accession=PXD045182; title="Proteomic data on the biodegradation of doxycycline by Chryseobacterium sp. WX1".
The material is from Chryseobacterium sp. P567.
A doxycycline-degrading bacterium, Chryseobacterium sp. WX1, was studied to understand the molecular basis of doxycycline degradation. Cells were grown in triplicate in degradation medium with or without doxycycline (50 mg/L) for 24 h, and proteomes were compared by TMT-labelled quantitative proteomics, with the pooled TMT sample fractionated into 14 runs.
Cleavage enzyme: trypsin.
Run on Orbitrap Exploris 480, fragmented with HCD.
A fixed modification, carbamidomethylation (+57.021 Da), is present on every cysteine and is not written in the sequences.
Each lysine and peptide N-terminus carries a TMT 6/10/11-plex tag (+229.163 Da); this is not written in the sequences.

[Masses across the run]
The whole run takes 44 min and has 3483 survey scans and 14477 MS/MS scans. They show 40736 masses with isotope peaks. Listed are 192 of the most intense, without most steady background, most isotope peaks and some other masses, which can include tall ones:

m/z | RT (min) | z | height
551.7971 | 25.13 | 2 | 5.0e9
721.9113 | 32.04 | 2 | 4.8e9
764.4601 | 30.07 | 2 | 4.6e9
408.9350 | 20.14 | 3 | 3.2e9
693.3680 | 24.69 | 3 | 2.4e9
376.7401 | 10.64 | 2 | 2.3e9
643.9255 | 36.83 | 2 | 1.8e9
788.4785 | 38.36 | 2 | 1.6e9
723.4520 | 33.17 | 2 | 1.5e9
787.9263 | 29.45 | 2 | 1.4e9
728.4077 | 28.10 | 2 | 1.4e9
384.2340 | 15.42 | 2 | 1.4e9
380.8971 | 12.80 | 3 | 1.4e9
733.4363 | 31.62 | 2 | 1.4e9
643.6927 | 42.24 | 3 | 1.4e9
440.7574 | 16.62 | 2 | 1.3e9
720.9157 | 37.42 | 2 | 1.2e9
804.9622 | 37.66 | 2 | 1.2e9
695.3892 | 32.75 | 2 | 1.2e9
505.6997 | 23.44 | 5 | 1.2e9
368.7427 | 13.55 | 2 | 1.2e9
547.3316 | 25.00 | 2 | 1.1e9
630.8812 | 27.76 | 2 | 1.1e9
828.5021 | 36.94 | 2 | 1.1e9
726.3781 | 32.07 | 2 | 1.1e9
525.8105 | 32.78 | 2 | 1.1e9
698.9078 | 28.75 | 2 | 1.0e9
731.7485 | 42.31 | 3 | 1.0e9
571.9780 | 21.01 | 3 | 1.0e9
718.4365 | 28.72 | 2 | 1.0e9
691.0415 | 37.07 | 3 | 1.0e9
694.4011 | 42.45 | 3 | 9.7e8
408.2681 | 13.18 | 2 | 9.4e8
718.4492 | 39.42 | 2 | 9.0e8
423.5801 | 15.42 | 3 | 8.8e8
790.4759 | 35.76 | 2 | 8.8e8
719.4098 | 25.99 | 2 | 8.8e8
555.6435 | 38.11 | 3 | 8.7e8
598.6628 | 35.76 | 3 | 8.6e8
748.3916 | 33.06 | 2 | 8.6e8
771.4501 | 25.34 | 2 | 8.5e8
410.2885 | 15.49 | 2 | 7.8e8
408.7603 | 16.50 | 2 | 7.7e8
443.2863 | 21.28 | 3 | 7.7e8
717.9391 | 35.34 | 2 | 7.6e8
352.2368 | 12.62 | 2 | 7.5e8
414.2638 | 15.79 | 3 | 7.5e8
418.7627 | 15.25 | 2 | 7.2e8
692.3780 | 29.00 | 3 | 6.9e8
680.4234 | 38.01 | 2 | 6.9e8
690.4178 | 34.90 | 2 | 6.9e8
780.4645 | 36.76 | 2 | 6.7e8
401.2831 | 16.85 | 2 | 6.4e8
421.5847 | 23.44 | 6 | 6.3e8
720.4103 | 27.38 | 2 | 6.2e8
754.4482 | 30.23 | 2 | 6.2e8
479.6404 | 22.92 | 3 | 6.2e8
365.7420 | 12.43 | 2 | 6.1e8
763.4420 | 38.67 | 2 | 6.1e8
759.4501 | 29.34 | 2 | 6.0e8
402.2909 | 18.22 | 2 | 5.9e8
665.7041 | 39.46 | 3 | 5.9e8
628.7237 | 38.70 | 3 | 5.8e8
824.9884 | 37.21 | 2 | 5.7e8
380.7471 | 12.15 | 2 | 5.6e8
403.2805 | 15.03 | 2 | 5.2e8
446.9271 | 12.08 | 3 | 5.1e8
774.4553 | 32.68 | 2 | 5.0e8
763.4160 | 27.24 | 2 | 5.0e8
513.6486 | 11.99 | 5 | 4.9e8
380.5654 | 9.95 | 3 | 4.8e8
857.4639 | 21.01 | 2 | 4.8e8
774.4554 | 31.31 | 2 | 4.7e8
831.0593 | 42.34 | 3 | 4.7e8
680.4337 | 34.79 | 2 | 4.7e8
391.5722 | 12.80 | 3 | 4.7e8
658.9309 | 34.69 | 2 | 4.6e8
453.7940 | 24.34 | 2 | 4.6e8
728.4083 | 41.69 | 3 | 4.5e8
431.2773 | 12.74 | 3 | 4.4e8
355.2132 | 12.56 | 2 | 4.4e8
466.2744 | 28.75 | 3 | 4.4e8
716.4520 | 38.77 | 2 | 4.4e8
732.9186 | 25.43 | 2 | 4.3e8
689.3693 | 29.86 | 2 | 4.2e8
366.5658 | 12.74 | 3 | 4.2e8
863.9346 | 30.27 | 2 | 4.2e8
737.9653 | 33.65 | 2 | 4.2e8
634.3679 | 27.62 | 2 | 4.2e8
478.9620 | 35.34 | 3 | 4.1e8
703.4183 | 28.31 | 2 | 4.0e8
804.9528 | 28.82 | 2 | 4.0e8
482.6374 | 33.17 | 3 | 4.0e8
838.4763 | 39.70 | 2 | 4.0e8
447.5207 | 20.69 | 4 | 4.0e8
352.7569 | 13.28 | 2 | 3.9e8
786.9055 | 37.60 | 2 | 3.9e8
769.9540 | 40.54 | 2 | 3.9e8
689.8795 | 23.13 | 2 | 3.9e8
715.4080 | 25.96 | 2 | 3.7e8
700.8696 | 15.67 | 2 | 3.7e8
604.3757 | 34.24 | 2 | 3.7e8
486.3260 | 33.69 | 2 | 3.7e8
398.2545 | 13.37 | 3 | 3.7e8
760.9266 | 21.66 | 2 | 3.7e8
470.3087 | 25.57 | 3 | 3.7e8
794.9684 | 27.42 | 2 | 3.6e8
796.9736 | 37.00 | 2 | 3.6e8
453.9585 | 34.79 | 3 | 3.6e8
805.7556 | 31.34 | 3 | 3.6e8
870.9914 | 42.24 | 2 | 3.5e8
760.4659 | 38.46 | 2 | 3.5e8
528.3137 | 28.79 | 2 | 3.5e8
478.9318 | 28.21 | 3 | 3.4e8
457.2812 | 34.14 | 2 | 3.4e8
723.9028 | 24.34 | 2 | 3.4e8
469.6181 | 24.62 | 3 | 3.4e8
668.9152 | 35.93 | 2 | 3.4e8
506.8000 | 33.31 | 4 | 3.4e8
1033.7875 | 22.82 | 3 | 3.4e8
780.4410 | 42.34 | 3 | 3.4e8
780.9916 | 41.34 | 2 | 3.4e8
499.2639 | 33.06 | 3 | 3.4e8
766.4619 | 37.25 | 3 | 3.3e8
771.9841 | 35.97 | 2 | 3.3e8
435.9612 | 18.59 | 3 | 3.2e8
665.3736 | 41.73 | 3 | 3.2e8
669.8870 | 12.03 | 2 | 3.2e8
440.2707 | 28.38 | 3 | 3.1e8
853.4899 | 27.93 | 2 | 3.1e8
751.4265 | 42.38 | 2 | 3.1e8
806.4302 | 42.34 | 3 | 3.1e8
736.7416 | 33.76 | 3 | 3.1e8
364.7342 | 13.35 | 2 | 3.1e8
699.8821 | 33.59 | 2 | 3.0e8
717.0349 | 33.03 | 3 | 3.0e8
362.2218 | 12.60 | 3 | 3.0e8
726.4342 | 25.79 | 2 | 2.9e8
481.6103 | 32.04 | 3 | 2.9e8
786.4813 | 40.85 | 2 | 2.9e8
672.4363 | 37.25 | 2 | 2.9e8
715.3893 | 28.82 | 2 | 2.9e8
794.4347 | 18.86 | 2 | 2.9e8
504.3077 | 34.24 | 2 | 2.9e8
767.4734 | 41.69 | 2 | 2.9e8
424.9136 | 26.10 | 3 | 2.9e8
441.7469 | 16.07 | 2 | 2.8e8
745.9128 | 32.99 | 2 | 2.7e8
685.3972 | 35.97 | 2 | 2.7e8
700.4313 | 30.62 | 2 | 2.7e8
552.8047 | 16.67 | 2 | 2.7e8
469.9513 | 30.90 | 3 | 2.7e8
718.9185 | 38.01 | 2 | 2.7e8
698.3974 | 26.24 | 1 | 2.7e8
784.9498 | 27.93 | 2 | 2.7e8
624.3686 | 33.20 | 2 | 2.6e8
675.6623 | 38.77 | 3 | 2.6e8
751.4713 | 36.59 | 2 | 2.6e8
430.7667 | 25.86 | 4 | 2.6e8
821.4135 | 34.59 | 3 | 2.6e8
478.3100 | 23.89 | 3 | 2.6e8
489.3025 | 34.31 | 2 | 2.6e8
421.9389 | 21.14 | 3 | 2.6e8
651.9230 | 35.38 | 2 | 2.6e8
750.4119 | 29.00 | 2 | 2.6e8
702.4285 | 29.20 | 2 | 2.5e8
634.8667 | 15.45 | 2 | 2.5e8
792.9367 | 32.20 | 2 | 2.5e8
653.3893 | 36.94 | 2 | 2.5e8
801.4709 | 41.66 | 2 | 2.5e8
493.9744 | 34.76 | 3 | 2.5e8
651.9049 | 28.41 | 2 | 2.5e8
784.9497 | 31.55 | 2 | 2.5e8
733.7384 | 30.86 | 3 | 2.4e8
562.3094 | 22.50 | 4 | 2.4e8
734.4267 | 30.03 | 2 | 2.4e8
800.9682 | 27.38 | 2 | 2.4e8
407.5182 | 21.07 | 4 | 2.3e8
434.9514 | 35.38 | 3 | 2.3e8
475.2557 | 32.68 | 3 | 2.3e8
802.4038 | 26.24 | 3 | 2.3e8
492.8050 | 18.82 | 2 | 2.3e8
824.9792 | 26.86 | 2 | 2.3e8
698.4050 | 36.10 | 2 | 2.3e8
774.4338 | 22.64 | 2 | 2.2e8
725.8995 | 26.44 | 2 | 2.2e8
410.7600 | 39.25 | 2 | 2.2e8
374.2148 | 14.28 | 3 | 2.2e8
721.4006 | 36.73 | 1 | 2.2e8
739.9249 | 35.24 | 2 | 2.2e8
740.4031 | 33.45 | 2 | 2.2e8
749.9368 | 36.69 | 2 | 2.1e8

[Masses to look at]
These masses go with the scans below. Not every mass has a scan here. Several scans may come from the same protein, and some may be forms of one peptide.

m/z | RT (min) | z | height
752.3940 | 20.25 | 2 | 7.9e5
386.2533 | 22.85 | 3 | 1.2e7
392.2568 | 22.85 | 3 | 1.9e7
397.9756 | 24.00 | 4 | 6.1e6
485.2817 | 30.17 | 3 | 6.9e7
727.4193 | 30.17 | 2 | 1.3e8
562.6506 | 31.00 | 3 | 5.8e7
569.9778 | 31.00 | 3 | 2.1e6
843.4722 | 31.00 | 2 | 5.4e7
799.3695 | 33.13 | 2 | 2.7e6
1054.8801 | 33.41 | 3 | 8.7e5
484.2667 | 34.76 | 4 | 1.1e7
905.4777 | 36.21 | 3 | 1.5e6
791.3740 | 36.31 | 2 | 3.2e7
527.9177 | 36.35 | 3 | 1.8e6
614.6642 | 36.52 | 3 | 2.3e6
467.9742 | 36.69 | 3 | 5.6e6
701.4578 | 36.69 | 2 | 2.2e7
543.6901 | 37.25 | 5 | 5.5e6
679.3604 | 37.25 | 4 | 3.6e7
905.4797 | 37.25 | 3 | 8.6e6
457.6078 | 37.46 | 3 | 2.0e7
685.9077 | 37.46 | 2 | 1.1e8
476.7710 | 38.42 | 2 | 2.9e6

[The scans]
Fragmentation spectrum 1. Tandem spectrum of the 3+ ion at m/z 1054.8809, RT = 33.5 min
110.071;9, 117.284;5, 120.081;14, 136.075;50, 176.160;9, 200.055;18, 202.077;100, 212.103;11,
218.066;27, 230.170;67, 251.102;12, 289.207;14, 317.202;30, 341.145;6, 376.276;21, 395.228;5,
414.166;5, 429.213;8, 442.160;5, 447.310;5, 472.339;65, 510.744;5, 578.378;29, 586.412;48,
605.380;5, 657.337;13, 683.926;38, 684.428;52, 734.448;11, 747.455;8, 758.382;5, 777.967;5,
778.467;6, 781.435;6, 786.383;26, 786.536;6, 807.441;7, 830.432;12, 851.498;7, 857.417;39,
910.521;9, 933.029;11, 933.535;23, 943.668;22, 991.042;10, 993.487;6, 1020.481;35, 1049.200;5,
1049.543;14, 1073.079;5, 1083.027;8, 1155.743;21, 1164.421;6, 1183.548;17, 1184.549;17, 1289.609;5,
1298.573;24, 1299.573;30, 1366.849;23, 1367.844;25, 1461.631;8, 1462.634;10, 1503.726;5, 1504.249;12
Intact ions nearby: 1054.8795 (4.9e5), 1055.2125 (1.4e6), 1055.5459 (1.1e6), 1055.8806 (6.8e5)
Assigned peaks: 376.276 is y1, 586.412 is y3, 943.668 is y4, 472.339 is y4 2+, 1155.743 is y6, 578.378 is y6 2+, 734.448 is y9 2+, 777.967 is y10 2+, 851.498 is y11 2+, 933.029 is y12 2+, 317.202 is b1, 657.337 is b4, 786.383 is b5, 857.417 is b6, 1020.481 is b7, 1183.548 is b8, 1298.573 is b9, 1461.631 is b10, 289.207 is a1, 758.382 is a5, 1049.200 is parent-NH3 3+, 212.103 is internal PN, 341.145 is internal PNE, 442.160 is internal YYN(deam), 120.081 is imm F, 136.075 is imm Y, 230.170 is tag ion, 778.467 is y10 2+ 13C, 933.535 is y12 2+ 13C, 1049.543 is parent-NH3 3+ 13C, 1184.549 is b8 13C, 1299.573 is b9 13C, 1462.634 is b10 13C
Putative peptide: SPNEEAYYN(deam)YFSNPTPDKPLK
Est. probability: 0.90
Also possible: none in contention
Source protein: TonB-dependent receptor (EU348_06015, A0A411DK81, Chryseobacterium indologenes)

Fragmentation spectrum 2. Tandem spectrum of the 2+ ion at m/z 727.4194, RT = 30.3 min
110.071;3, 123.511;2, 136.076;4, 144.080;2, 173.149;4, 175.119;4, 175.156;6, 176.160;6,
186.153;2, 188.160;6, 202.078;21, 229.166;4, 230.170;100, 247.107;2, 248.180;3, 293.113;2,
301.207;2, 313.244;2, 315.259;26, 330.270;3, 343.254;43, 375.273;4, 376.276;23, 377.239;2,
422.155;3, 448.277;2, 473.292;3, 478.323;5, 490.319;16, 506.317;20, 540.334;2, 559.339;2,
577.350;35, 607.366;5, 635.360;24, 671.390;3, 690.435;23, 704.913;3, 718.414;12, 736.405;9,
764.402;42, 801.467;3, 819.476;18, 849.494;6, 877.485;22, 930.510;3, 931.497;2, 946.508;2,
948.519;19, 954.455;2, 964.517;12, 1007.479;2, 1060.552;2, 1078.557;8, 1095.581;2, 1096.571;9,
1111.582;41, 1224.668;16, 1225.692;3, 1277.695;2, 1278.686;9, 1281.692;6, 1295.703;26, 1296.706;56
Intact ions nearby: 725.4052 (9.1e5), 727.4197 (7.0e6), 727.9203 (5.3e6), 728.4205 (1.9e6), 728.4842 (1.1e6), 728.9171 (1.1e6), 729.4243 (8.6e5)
Assigned peaks: 376.276 is y1, 490.319 is y2, 577.350 is y3, 690.435 is y4, 819.476 is y5, 948.519 is y6, 1111.582 is y7, 343.254 is b1, 506.317 is b2, 635.360 is b3, 764.402 is b4, 877.485 is b5, 964.517 is b6, 1078.557 is b7, 473.292 is y2-NH3, 559.339 is y3-H2O, 801.467 is y5-H2O, 930.510 is y6-H2O, 931.497 is y6-NH3, 946.508 is b6-H2O, 1060.552 is b7-H2O, 315.259 is a1, 478.323 is a2, 607.366 is a3, 736.405 is a4, 849.494 is a5, 718.414 is parent-H2O 2+, 293.113 is internal YE, 422.155 is internal YEE, 136.076 is imm Y, 230.170 is tag ion
Putative peptide: LYEEISNK
Est. probability: 0.99
Also possible: none in contention
Source protein: Uncharacterized protein (EG352_15865, A0AAD0YXI4, Chryseobacterium indologenes)

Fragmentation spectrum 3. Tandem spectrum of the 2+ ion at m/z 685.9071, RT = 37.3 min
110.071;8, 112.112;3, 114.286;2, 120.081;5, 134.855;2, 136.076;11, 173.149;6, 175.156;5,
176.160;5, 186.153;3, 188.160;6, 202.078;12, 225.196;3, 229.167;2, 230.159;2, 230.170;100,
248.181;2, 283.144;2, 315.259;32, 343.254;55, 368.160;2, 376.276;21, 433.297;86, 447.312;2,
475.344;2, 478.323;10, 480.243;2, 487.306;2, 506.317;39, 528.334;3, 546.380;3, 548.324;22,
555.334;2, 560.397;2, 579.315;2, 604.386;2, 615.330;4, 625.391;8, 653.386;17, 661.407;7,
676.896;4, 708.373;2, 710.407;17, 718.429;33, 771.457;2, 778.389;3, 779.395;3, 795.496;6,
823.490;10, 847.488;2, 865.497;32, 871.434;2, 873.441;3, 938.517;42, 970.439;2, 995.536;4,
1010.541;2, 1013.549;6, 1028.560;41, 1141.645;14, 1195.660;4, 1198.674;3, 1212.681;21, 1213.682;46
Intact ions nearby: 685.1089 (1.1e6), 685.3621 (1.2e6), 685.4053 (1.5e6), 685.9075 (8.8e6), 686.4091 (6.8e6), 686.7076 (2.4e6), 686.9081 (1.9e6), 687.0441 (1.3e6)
Assigned peaks: 376.276 is y1, 433.297 is y2, 548.324 is y3, 661.407 is y4, 718.429 is y5, 865.497 is y6, 1028.560 is y7, 343.254 is b1, 506.317 is b2, 653.386 is b3, 710.407 is b4, 823.490 is b5, 938.517 is b6, 995.536 is b7, 315.259 is a1, 478.323 is a2, 625.391 is a3, 795.496 is a5, 676.896 is parent-H2O 2+, 368.160 is internal YFG, 120.081 is imm F, 136.076 is imm Y, 230.170 is tag ion
Putative peptide: LYFGLN(deam)GK
Est. probability: 0.99
Also possible: none in contention
Source protein: RpoD (rpoD, Q5ICN6, Chryseobacterium indologenes)

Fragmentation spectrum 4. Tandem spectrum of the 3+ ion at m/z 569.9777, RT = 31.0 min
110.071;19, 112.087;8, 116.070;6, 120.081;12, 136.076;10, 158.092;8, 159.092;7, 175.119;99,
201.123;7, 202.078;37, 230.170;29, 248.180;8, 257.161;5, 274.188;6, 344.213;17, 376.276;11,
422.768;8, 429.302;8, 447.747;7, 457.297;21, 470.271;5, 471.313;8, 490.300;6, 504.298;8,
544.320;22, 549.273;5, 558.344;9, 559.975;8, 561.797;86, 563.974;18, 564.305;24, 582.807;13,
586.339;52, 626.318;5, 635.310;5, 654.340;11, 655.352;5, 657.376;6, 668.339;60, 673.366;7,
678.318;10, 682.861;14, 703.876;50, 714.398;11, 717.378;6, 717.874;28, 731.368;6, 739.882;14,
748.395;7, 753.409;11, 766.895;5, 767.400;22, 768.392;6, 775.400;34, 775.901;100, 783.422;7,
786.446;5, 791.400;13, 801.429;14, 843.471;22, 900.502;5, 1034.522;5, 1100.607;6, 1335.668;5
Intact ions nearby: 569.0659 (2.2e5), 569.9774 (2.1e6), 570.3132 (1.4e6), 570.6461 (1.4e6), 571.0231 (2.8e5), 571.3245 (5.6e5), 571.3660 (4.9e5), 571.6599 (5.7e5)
Assigned peaks: 175.119 is y1, 274.188 is y2, 544.320 is y5, 561.797 is y11 2+, 626.318 is y12 2+, 682.861 is y13 2+, 344.213 is b1, 457.297 is b2, 586.339 is b3, 657.376 is b4, 714.398 is b5, 801.429 is b6, 900.502 is b7, 1335.668 is b11, 158.092 is y1-NH3, 257.161 is y2-NH3, 470.271 is y4-NH3, 678.318 is y6-NH3, 791.400 is y7-NH3, 1034.522 is y10-NH3, 783.422 is b6-H2O, 429.302 is a2, 558.344 is a3, 563.974 is parent-H2O 3+, 564.305 is parent-NH3 3+, 112.087 is imm R-NH3, 230.170 is tag ion
Putative peptide: NLEAGSVLEGNVVR and a sodium ion in place of a proton (+21.982 Da), position not fixed by the fragments
Est. probability: 0.90
Also possible: none in contention
Source protein: TonB-dependent receptor (EU348_06015, A0A411DK81, Chryseobacterium indologenes)

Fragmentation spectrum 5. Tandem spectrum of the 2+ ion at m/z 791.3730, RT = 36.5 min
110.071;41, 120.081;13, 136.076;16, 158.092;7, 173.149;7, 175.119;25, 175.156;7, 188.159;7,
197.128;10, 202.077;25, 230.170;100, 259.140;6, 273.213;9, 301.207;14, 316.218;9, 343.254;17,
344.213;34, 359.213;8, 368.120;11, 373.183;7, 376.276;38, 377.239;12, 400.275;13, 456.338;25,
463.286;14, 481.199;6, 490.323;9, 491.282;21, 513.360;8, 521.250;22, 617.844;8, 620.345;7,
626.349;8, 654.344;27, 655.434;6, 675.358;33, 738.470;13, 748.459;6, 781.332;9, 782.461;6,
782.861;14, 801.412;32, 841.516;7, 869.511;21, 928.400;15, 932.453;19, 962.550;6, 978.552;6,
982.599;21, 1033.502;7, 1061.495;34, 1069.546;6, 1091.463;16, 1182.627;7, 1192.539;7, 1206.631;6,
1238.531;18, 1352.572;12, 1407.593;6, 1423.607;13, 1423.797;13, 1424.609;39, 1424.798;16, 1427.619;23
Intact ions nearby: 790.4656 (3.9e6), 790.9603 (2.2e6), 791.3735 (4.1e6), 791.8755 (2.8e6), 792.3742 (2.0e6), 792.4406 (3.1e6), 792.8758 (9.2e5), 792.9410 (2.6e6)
Assigned peaks: 175.119 is y1, 521.250 is y4, 781.332 is y6, 928.400 is y7, 1091.463 is y8, 1238.531 is y9, 344.213 is b1, 491.282 is b2, 654.344 is b3, 801.412 is b4, 932.453 is b5, 1061.495 is b6, 1192.539 is b7, 158.092 is y1-NH3, 259.140 is y2-NH3, 373.183 is y3-NH3, 316.218 is a1, 463.286 is a2, 626.349 is a3, 1033.502 is a6, 782.861 is parent-NH3 2+, 120.081 is imm F, 136.076 is imm Y, 230.170 is tag ion
Putative peptide: NFYFMEMNTR
Est. probability: 0.99
Also possible: none in contention
Source protein: Biotin carboxylase (accC, A0A1Z3W569, Chryseobacterium indologenes)

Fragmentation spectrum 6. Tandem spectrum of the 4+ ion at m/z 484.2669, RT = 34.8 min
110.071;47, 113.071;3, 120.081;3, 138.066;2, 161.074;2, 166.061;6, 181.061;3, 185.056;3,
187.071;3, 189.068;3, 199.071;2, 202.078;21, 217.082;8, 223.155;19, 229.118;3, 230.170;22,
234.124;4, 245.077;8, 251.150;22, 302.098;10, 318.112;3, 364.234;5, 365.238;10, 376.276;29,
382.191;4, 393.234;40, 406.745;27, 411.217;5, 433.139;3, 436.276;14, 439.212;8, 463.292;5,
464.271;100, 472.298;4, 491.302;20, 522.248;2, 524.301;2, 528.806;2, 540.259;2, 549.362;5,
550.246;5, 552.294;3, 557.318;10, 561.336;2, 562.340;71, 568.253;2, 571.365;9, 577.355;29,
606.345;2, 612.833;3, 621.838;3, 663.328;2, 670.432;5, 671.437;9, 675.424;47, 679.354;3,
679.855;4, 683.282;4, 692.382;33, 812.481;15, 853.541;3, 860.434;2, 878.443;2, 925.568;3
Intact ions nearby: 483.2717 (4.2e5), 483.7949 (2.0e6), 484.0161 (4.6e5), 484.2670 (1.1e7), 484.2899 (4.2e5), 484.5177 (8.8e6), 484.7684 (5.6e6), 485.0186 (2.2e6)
Assigned peaks: 376.276 is y1, 491.302 is y2, 562.340 is y3, 675.424 is y4, 812.481 is y5, 406.745 is y5 2+, 925.568 is y6, 463.292 is y6 2+, 528.806 is y7 2+, 557.318 is y8 2+, 621.838 is y9 2+, 679.354 is y10 2+, 393.234 is b1, 464.271 is b2, 577.355 is b3, 692.382 is b4, 878.443 is b6, 612.833 is y9-H2O 2+, 860.434 is b6-H2O, 365.238 is a1, 436.276 is a2, 549.362 is a3, 161.074 is internal GM-CO, 187.071 is internal EG, 189.068 is internal GM, 217.082 is internal DE-CO, 223.155 is internal IH-CO, 229.118 is internal LD, 245.077 is internal DE, 251.150 is internal IH, 302.098 is internal DEG, 318.112 is internal EGM, 364.234 is internal IHI, 382.191 is internal MIH, 433.139 is internal DEGM, 439.212 is internal GMIH, 110.071 is imm H, 230.170 is tag ion, 679.855 is y10 2+ 13C
Putative peptide: YALDEGMIHIADK
Est. probability: 0.99
Also possible: none in contention
Source protein: Uncharacterized protein (EG352_15865, A0AAD0YXI4, Chryseobacterium indologenes)

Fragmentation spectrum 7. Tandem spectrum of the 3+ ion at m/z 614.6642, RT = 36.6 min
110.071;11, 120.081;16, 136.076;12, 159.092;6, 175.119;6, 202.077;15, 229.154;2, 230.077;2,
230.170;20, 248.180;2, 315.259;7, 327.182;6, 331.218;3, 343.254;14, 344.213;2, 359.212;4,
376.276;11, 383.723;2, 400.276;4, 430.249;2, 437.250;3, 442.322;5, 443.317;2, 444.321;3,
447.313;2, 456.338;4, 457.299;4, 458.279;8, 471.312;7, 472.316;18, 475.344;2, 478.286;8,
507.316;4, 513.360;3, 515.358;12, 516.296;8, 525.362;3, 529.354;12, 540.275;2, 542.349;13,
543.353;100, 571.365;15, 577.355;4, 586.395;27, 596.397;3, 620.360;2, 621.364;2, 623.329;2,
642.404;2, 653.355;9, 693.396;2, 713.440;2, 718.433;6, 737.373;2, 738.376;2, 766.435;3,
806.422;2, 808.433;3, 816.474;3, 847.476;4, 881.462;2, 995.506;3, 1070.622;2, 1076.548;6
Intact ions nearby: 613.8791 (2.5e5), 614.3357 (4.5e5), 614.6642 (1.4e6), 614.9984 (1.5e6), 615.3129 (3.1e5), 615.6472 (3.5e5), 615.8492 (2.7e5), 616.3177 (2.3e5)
Assigned peaks: 229.154 is y2, 516.296 is y4, 653.355 is y5, 327.182 is y5 2+, 766.435 is y6, 383.723 is y6 2+, 881.462 is y7, 995.506 is y8, 359.212 is b1, 458.279 is b2, 571.365 is b3, 718.433 is b4, 847.476 is b5, 1076.548 is b7, 331.218 is a1, 110.071 is imm H, 120.081 is imm F, 230.170 is tag ion
Putative peptide: EVLFENDLHMRPL
Est. probability: 0.99
Also possible: none in contention
Source protein: Uncharacterized protein (EG352_15865, A0AAD0YXI4, Chryseobacterium indologenes)

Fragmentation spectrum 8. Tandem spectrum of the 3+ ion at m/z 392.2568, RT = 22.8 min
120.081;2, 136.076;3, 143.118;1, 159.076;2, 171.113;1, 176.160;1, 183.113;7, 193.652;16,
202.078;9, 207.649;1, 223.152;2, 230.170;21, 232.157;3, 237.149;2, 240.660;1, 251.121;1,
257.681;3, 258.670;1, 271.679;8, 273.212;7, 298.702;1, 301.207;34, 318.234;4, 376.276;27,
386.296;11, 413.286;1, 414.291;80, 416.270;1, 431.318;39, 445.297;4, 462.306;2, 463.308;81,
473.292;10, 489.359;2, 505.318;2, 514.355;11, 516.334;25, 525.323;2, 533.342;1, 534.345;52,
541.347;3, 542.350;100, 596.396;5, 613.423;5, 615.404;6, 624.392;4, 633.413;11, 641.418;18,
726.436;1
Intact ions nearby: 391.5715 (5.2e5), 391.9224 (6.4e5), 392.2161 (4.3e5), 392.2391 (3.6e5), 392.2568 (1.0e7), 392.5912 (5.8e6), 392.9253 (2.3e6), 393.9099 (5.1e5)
Assigned peaks: 376.276 is y1, 463.308 is y2, 232.157 is y2 2+, 534.345 is y3, 633.413 is y4, 301.207 is b1, 414.291 is b2, 542.350 is b3, 641.418 is b4, 445.297 is y2-H2O, 223.152 is y2-H2O 2+, 516.334 is y3-H2O, 258.670 is y3-H2O 2+, 615.404 is y4-H2O, 525.323 is b3-NH3, 624.392 is b4-NH3, 273.212 is a1, 386.296 is a2, 514.355 is a3, 613.423 is a4, 143.118 is internal VA-CO, 159.076 is internal AS, 171.113 is internal VA, 230.170 is tag ion
Putative peptide: AIQVASK
Est. probability: 0.99
Also possible: none in contention
Source protein: Uncharacterized protein (EG352_15865, A0AAD0YXI4, Chryseobacterium indologenes)

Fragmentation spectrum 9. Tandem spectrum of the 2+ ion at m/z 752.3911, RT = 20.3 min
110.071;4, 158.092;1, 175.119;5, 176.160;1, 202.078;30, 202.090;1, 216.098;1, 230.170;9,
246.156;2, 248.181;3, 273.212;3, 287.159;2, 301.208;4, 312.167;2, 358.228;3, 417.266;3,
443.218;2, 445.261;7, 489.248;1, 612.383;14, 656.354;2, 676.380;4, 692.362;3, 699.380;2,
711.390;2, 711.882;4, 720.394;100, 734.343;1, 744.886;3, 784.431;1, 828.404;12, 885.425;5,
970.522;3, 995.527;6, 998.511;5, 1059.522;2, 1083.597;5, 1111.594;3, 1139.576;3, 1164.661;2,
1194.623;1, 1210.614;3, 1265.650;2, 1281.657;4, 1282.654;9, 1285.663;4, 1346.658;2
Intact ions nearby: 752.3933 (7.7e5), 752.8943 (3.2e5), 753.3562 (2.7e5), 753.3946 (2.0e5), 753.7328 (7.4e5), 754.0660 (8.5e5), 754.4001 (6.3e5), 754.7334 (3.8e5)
Assigned peaks: 175.119 is y1, 246.156 is y2, 676.380 is y6, 1059.522 is y10, 301.208 is b1, 358.228 is b2, 445.261 is b3, 656.354 is b5, 828.404 is b7, 885.425 is b8, 998.511 is b9, 1111.594 is b10, 158.092 is y1-NH3, 489.248 is y4-NH3, 612.383 is y6-CH4SO, 784.431 is y8-CH4SO, 995.527 is y10-CH4SO, 1139.576 is y12-CH4SO, 1194.623 is b11-CH4SO, 273.212 is a1, 417.266 is a3, 1083.597 is a10, 720.394 is parent-CH4SO 2+, 230.170 is tag ion
Putative peptide: AGSPNGDGIIM(ox)AR
Est. probability: 0.99
Also possible: none in contention
Source protein: TonB-dependent receptor (EU348_06015, A0A411DK81, Chryseobacterium indologenes)

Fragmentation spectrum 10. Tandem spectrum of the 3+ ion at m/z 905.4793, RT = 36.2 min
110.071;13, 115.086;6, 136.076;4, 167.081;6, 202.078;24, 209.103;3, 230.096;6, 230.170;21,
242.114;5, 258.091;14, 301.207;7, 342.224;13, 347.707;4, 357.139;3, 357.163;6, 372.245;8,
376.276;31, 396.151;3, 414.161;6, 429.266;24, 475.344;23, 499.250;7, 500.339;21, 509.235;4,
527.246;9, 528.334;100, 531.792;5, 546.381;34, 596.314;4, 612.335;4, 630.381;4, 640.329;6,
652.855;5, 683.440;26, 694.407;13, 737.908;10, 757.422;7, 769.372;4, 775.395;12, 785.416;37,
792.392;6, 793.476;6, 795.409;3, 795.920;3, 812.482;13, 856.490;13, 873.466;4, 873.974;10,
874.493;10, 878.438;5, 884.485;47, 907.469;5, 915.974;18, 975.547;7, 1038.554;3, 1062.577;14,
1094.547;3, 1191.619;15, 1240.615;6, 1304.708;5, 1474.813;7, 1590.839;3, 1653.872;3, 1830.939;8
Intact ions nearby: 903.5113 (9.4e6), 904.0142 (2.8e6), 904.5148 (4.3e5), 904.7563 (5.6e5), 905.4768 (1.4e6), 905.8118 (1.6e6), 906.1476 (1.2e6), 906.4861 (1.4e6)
Assigned peaks: 376.276 is y1, 475.344 is y2, 546.381 is y3, 683.440 is y4, 342.224 is y4 2+, 812.482 is y5, 975.547 is y6, 1062.577 is y7, 531.792 is y7 2+, 1191.619 is y8, 596.314 is y8 2+, 1304.708 is y9, 652.855 is y9 2+, 1474.813 is y11, 737.908 is y11 2+, 1830.939 is y15, 915.974 is y15 2+, 301.207 is b1, 372.245 is b2, 429.266 is b3, 528.334 is b4, 785.416 is b6, 884.485 is b7, 1038.554 is b9, 1240.615 is b11, 907.469 is y15-NH3 2+, 500.339 is a4, 757.422 is a6, 856.490 is a7, 209.103 is internal HA, 230.096 is internal PC-CO, 242.114 is internal PGS, 258.091 is internal PC, 357.139 is internal PGSD, 414.161 is internal PGSDG, 527.246 is internal PGSDGL, 110.071 is imm H, 136.076 is imm Y, 230.170 is tag ion
Putative peptide: AAGVPCVPGSDGLIESYEHAVK
Est. probability: 0.99
Also possible: none in contention
Source protein: Biotin carboxylase (accC, A0A1Z3W569, Chryseobacterium indologenes)

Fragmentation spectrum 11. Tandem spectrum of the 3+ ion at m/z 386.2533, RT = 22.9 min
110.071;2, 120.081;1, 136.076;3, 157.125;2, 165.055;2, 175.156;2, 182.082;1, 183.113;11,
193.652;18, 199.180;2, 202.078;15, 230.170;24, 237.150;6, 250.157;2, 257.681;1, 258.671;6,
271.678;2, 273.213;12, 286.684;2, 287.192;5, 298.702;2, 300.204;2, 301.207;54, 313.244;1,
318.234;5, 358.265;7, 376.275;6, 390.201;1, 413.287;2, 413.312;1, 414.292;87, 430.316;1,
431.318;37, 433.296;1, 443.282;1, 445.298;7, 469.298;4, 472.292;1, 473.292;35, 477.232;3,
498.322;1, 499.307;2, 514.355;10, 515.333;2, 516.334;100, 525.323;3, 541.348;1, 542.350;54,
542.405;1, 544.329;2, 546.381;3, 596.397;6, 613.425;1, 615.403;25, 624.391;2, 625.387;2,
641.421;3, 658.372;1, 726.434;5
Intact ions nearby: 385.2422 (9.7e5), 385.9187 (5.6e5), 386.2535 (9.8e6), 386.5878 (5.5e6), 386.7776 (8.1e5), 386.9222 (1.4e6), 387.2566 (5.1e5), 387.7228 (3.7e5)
Against scan 8, this peptide measures about 18.01 Da lighter. Recurring here: scan 8's b1, b2, b3, b4 and y1. Moved by the same mass: that scan's y2 to 445.298, y3 to 516.334, y4 to 615.403.
Assigned peaks: 376.275 is y1, 445.298 is y2, 516.334 is y3, 258.671 is y3 2+, 615.403 is y4, 301.207 is b1, 414.292 is b2, 542.350 is b3, 641.421 is b4, 358.265 is y1-H2O, 498.322 is y3-H2O, 499.307 is y3-NH3, 250.157 is y3-NH3 2+, 726.434 is y5-NH3, 525.323 is b3-NH3, 624.391 is b4-NH3, 273.213 is a1, 514.355 is a3, 613.425 is a4, 230.170 is tag ion
Putative peptide: AIQVAS(-h2o)K
Est. probability: 0.90
Also possible: none in contention
Source protein: Uncharacterized protein (EG352_15865, A0AAD0YXI4, Chryseobacterium indologenes)

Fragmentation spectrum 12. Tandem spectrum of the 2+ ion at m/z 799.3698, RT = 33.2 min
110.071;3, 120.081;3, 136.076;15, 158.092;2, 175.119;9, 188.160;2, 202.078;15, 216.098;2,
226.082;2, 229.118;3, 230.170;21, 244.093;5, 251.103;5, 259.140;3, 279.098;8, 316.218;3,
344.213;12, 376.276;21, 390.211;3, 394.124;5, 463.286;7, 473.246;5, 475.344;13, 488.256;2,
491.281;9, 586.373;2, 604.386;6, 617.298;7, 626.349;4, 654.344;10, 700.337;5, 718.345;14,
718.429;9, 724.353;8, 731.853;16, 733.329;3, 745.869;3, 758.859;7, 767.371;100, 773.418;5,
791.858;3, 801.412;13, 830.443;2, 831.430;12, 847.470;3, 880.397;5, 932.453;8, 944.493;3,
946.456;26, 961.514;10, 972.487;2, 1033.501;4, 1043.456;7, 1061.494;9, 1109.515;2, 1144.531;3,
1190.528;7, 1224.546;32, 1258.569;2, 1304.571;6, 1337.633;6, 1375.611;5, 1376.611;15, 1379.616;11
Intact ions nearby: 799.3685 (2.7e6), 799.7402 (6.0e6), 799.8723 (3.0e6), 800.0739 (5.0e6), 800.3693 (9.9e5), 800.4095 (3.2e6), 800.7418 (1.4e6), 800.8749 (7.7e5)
Relative to scan 5, the neutral mass is about 15.99 Da heavier. Shared peaks include scan 5's b1, b2, b3, b4, b5, b6 and y1.
Assigned peaks: 175.119 is y1, 390.211 is y3, 344.213 is b1, 491.281 is b2, 654.344 is b3, 801.412 is b4, 932.453 is b5, 1061.494 is b6, 158.092 is y1-NH3, 259.140 is y2-NH3, 473.246 is y4-CH4SO, 733.329 is y6-CH4SO, 880.397 is y7-CH4SO, 1043.456 is y8-CH4SO, 1144.531 is b7-CH4SO, 1190.528 is b7-H2O, 1258.569 is b8-CH4SO, 1304.571 is b8-H2O, 316.218 is a1, 463.286 is a2, 626.349 is a3, 773.418 is a4, 1033.501 is a6, 767.371 is parent-CH4SO 2+, 120.081 is imm F, 136.076 is imm Y, 230.170 is tag ion
Putative peptide: NFYFMEM(ox)NTR
Est. probability: 0.99
Also possible: none in contention
Source protein: Biotin carboxylase (accC, A0A1Z3W569, Chryseobacterium indologenes)
Another precursor seems to contribute: EEETIDYDLVNENEVK/3 at m/z 799.74, with 376.276 is y1, 475.344 is y2, 488.256 is b2, 604.386 is y3, 617.298 is b3, 718.345 is b4, 718.429 is y4, 831.430 is b5, 847.470 is y5, 946.456 is b6, 961.514 is y6, 1109.515 is b7, 1224.546 is b8, 1337.633 is b9

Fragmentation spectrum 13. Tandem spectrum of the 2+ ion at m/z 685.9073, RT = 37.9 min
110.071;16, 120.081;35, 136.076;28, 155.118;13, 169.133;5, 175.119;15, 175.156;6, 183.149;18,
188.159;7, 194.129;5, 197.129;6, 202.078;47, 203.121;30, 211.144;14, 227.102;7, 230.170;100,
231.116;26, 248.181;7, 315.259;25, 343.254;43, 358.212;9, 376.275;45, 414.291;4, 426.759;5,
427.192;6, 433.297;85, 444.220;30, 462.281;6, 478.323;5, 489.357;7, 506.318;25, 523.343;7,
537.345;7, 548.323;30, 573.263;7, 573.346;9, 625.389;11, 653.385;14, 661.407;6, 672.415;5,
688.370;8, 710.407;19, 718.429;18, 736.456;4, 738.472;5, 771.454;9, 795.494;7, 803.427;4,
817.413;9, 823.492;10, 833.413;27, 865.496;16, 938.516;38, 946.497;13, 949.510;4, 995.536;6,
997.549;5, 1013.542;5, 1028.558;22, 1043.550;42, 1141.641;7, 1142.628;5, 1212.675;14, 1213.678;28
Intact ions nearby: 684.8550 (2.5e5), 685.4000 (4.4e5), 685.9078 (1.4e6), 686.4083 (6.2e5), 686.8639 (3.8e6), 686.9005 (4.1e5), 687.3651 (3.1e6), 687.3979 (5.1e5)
Same precursor as scan 3. Recurring here: that scan's b7, y1, y2, y3, y4, y5, y6 and y7.
Assigned peaks: 376.275 is y1, 433.297 is y2, 548.323 is y3, 661.407 is y4, 718.429 is y5, 865.496 is y6, 1028.558 is y7, 343.254 is b1, 506.318 is b2, 653.385 is b3, 710.407 is b4, 823.492 is b5, 938.516 is b6, 995.536 is b7, 315.259 is a1, 478.323 is a2, 625.389 is a3, 795.494 is a5, 120.081 is imm F, 136.076 is imm Y, 230.170 is tag ion
Putative peptide: LYFGLN(deam)GK
Est. probability: 0.99
Also possible: none in contention
Source protein: RpoD (rpoD, Q5ICN6, Chryseobacterium indologenes)

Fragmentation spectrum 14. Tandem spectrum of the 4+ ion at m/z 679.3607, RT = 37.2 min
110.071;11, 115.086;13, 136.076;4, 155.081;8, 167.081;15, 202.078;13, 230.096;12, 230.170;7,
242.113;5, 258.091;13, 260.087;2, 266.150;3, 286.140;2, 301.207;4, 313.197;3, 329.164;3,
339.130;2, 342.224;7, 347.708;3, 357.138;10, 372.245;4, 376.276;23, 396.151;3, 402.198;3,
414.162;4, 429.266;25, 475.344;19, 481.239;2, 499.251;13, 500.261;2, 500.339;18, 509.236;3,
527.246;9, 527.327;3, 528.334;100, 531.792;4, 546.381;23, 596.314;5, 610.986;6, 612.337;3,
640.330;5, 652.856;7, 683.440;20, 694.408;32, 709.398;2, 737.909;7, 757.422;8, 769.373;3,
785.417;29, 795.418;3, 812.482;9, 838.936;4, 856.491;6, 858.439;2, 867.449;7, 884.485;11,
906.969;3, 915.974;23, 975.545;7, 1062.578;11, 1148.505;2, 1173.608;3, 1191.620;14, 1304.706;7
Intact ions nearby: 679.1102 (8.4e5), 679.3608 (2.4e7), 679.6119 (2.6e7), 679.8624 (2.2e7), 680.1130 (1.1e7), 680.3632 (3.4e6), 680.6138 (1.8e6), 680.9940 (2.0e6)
The same neutral mass as scan 10, in a different charge state. Recurring here: scan 10's y7, y7 2+, y8, y8 2+, y9, y9 2+, y11 2+ and y15 2+.
Assigned peaks: 376.276 is y1, 475.344 is y2, 546.381 is y3, 683.440 is y4, 342.224 is y4 2+, 812.482 is y5, 975.545 is y6, 1062.578 is y7, 531.792 is y7 2+, 1191.620 is y8, 596.314 is y8 2+, 1304.706 is y9, 652.856 is y9 2+, 709.398 is y10 2+, 737.909 is y11 2+, 795.418 is y12 2+, 838.936 is y13 2+, 867.449 is y14 2+, 915.974 is y15 2+, 610.986 is y15 3+, 301.207 is b1, 372.245 is b2, 429.266 is b3, 528.334 is b4, 785.417 is b6, 884.485 is b7, 1173.608 is y8-H2O, 858.439 is y14-H2O 2+, 906.969 is y15-H2O 2+, 500.339 is a4, 757.422 is a6, 856.491 is a7, 155.081 is internal PG, 230.096 is internal PC-CO, 242.113 is internal PGS, 258.091 is internal PC, 260.087 is internal GSD, 286.140 is internal DGL, 357.138 is internal PGSD, 414.162 is internal PGSDG, 527.246 is internal PGSDGL, 110.071 is imm H, 136.076 is imm Y, 230.170 is tag ion
Putative peptide: AAGVPCVPGSDGLIESYEHAVK
Est. probability: 0.99
Also possible: none in contention
Source protein: Biotin carboxylase (accC, A0A1Z3W569, Chryseobacterium indologenes)

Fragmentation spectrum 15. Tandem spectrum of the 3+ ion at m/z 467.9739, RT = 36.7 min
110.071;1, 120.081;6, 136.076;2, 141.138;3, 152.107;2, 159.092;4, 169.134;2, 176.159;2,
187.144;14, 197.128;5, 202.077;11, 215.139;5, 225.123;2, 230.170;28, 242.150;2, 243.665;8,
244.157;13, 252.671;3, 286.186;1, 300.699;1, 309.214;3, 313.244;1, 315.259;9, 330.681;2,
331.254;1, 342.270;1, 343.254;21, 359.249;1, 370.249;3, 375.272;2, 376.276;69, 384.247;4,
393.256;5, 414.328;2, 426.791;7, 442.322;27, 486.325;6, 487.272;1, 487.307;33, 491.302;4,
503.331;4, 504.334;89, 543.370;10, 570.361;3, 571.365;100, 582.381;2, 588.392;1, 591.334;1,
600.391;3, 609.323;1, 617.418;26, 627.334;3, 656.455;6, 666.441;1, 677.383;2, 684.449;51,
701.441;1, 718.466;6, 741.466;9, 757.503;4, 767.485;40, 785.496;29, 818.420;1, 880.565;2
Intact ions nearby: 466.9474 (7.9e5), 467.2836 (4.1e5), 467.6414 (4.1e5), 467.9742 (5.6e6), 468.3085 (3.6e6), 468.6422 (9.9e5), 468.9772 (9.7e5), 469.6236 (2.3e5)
Assigned peaks: 376.276 is y1, 504.334 is y2, 252.671 is y2 2+, 617.418 is y3, 309.214 is y3 2+, 718.466 is y4, 343.254 is b1, 442.322 is b2, 571.365 is b3, 684.449 is b4, 785.496 is b5, 359.249 is y1-NH3, 486.325 is y2-H2O, 487.307 is y2-NH3, 244.157 is y2-NH3 2+, 600.391 is y3-NH3, 300.699 is y3-NH3 2+, 701.441 is y4-NH3, 666.441 is b4-H2O, 767.485 is b5-H2O, 880.565 is b6-H2O, 315.259 is a1, 414.328 is a2, 543.370 is a3, 656.455 is a4, 757.503 is a5, 187.144 is internal LT-CO, 197.128 is internal LT-H2O, 215.139 is internal LT, 242.150 is internal LQ, 230.170 is tag ion
Putative peptide: IVELTLQK
Est. probability: 0.99
Also possible: none in contention
Source protein: Gliding motility-associated C-terminal domain-containing protein (EU348_08520, A0A411DLP8, Chryseobacterium indologenes)

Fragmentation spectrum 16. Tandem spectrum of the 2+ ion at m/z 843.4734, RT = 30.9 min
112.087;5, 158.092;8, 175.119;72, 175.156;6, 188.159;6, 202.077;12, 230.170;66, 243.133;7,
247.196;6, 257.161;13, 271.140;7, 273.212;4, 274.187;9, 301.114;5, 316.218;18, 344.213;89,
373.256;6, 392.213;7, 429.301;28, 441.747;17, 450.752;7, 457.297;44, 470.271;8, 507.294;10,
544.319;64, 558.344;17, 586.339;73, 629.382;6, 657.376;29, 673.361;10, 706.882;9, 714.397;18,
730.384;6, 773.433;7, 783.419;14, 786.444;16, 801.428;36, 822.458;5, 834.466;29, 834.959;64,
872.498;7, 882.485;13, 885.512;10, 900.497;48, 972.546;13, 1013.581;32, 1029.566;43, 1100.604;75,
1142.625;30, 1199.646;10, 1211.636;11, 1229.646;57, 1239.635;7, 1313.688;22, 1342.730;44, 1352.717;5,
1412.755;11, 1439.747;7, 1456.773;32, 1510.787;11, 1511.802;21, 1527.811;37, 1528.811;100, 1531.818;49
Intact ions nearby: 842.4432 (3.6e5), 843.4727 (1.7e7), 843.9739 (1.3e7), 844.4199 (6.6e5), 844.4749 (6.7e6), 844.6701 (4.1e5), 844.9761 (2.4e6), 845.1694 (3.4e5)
Compared with scan 4, this peptide measures about 21.98 Da lighter. Recurring here: scan 4's b3, b4, b5, b6, b7, y1, y2 and y5. Shifted by that mass: scan 4's b11 to 1313.688.
Assigned peaks: 175.119 is y1, 274.187 is y2, 373.256 is y3, 544.319 is y5, 673.361 is y6, 786.444 is y7, 885.512 is y8, 972.546 is y9, 1029.566 is y10, 1100.604 is y11, 1229.646 is y12, 1342.730 is y13, 344.213 is b1, 457.297 is b2, 586.339 is b3, 657.376 is b4, 714.397 is b5, 801.428 is b6, 900.497 is b7, 1013.581 is b8, 1142.625 is b9, 1199.646 is b10, 1313.688 is b11, 1412.755 is b12, 158.092 is y1-NH3, 257.161 is y2-NH3, 470.271 is y4-NH3, 1211.636 is y12-H2O, 783.419 is b6-H2O, 882.485 is b7-H2O, 316.218 is a1, 429.301 is a2, 558.344 is a3, 629.382 is a4, 773.433 is a6, 872.498 is a7, 834.466 is parent-H2O 2+, 834.959 is parent-NH3 2+, 243.133 is internal LE, 271.140 is internal GNV, 301.114 is internal EGN, 112.087 is imm R-NH3, 230.170 is tag ion
Putative peptide: NLEAGSVLEGNVVR
Est. probability: 0.99
Also possible: none in contention
Source protein: TonB-dependent receptor (EU348_06015, A0A411DK81, Chryseobacterium indologenes)

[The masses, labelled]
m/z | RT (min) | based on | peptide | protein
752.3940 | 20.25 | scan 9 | AGSPNGDGIIM(ox)AR | TonB-dependent receptor (A0A411DK81)
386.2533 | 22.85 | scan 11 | AIQVAS(-h2o)K | Uncharacterized protein (A0AAD0YXI4)
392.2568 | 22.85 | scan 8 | AIQVASK | Uncharacterized protein (A0AAD0YXI4)
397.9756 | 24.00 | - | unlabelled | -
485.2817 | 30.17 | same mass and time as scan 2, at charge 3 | LYEEISNK | Uncharacterized protein (A0AAD0YXI4)
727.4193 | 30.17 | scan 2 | LYEEISNK | Uncharacterized protein (A0AAD0YXI4)
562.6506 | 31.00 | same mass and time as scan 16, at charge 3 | NLEAGSVLEGNVVR | TonB-dependent receptor (A0A411DK81)
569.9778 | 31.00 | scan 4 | NLEAGSVLEGNVVR with a sodium ion in place of a proton (+21.982 Da); the site is not settled | TonB-dependent receptor (A0A411DK81)
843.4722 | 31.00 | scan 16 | NLEAGSVLEGNVVR | TonB-dependent receptor (A0A411DK81)
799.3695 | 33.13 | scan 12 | NFYFMEM(ox)NTR | accC
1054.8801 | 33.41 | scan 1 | SPNEEAYYN(deam)YFSNPTPDKPLK | TonB-dependent receptor (A0A411DK81)
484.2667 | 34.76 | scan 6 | YALDEGMIHIADK | Uncharacterized protein (A0AAD0YXI4)
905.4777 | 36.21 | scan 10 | AAGVPCVPGSDGLIESYEHAVK | accC
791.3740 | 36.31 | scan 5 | NFYFMEMNTR | accC
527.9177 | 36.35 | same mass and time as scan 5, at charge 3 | NFYFMEMNTR | accC
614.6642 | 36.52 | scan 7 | EVLFENDLHMRPL | Uncharacterized protein (A0AAD0YXI4)
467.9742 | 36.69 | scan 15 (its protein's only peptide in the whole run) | IVELTLQK | Gliding motility-associated C-terminal domain-containing protein (A0A411DLP8) (rests on one peptide)
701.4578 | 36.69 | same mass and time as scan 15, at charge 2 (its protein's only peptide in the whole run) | IVELTLQK | Gliding motility-associated C-terminal domain-containing protein (A0A411DLP8) (rests on one peptide)
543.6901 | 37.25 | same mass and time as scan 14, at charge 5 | AAGVPCVPGSDGLIESYEHAVK | accC
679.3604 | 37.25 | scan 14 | AAGVPCVPGSDGLIESYEHAVK | accC
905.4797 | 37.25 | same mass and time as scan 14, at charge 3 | AAGVPCVPGSDGLIESYEHAVK | accC
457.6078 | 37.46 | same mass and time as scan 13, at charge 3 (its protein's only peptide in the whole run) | LYFGLN(deam)GK | rpoD (rests on one peptide)
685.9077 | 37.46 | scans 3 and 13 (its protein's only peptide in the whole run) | LYFGLN(deam)GK | rpoD (rests on one peptide)
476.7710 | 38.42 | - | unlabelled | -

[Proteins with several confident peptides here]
- Scans 1, 4, 9 and 16: 3 peptides of TonB-dependent receptor (EU348_06015, A0A411DK81, Chryseobacterium indologenes). These scans cover residues 586-606, 689-702 and 782-794 of its 809 residues.
- Scans 2, 6, 7, 8 and 11: 4 peptides of Uncharacterized protein (EG352_15865, A0AAD0YXI4, Chryseobacterium indologenes). These scans cover residues 260-272, 304-311, 321-333 and 493-499 of its 563 residues.
- Scans 5, 10, 12 and 14: 2 peptides of Biotin carboxylase (accC, A0A1Z3W569, Chryseobacterium indologenes). These scans cover residues 125-146 and 283-292 of its 451 residues.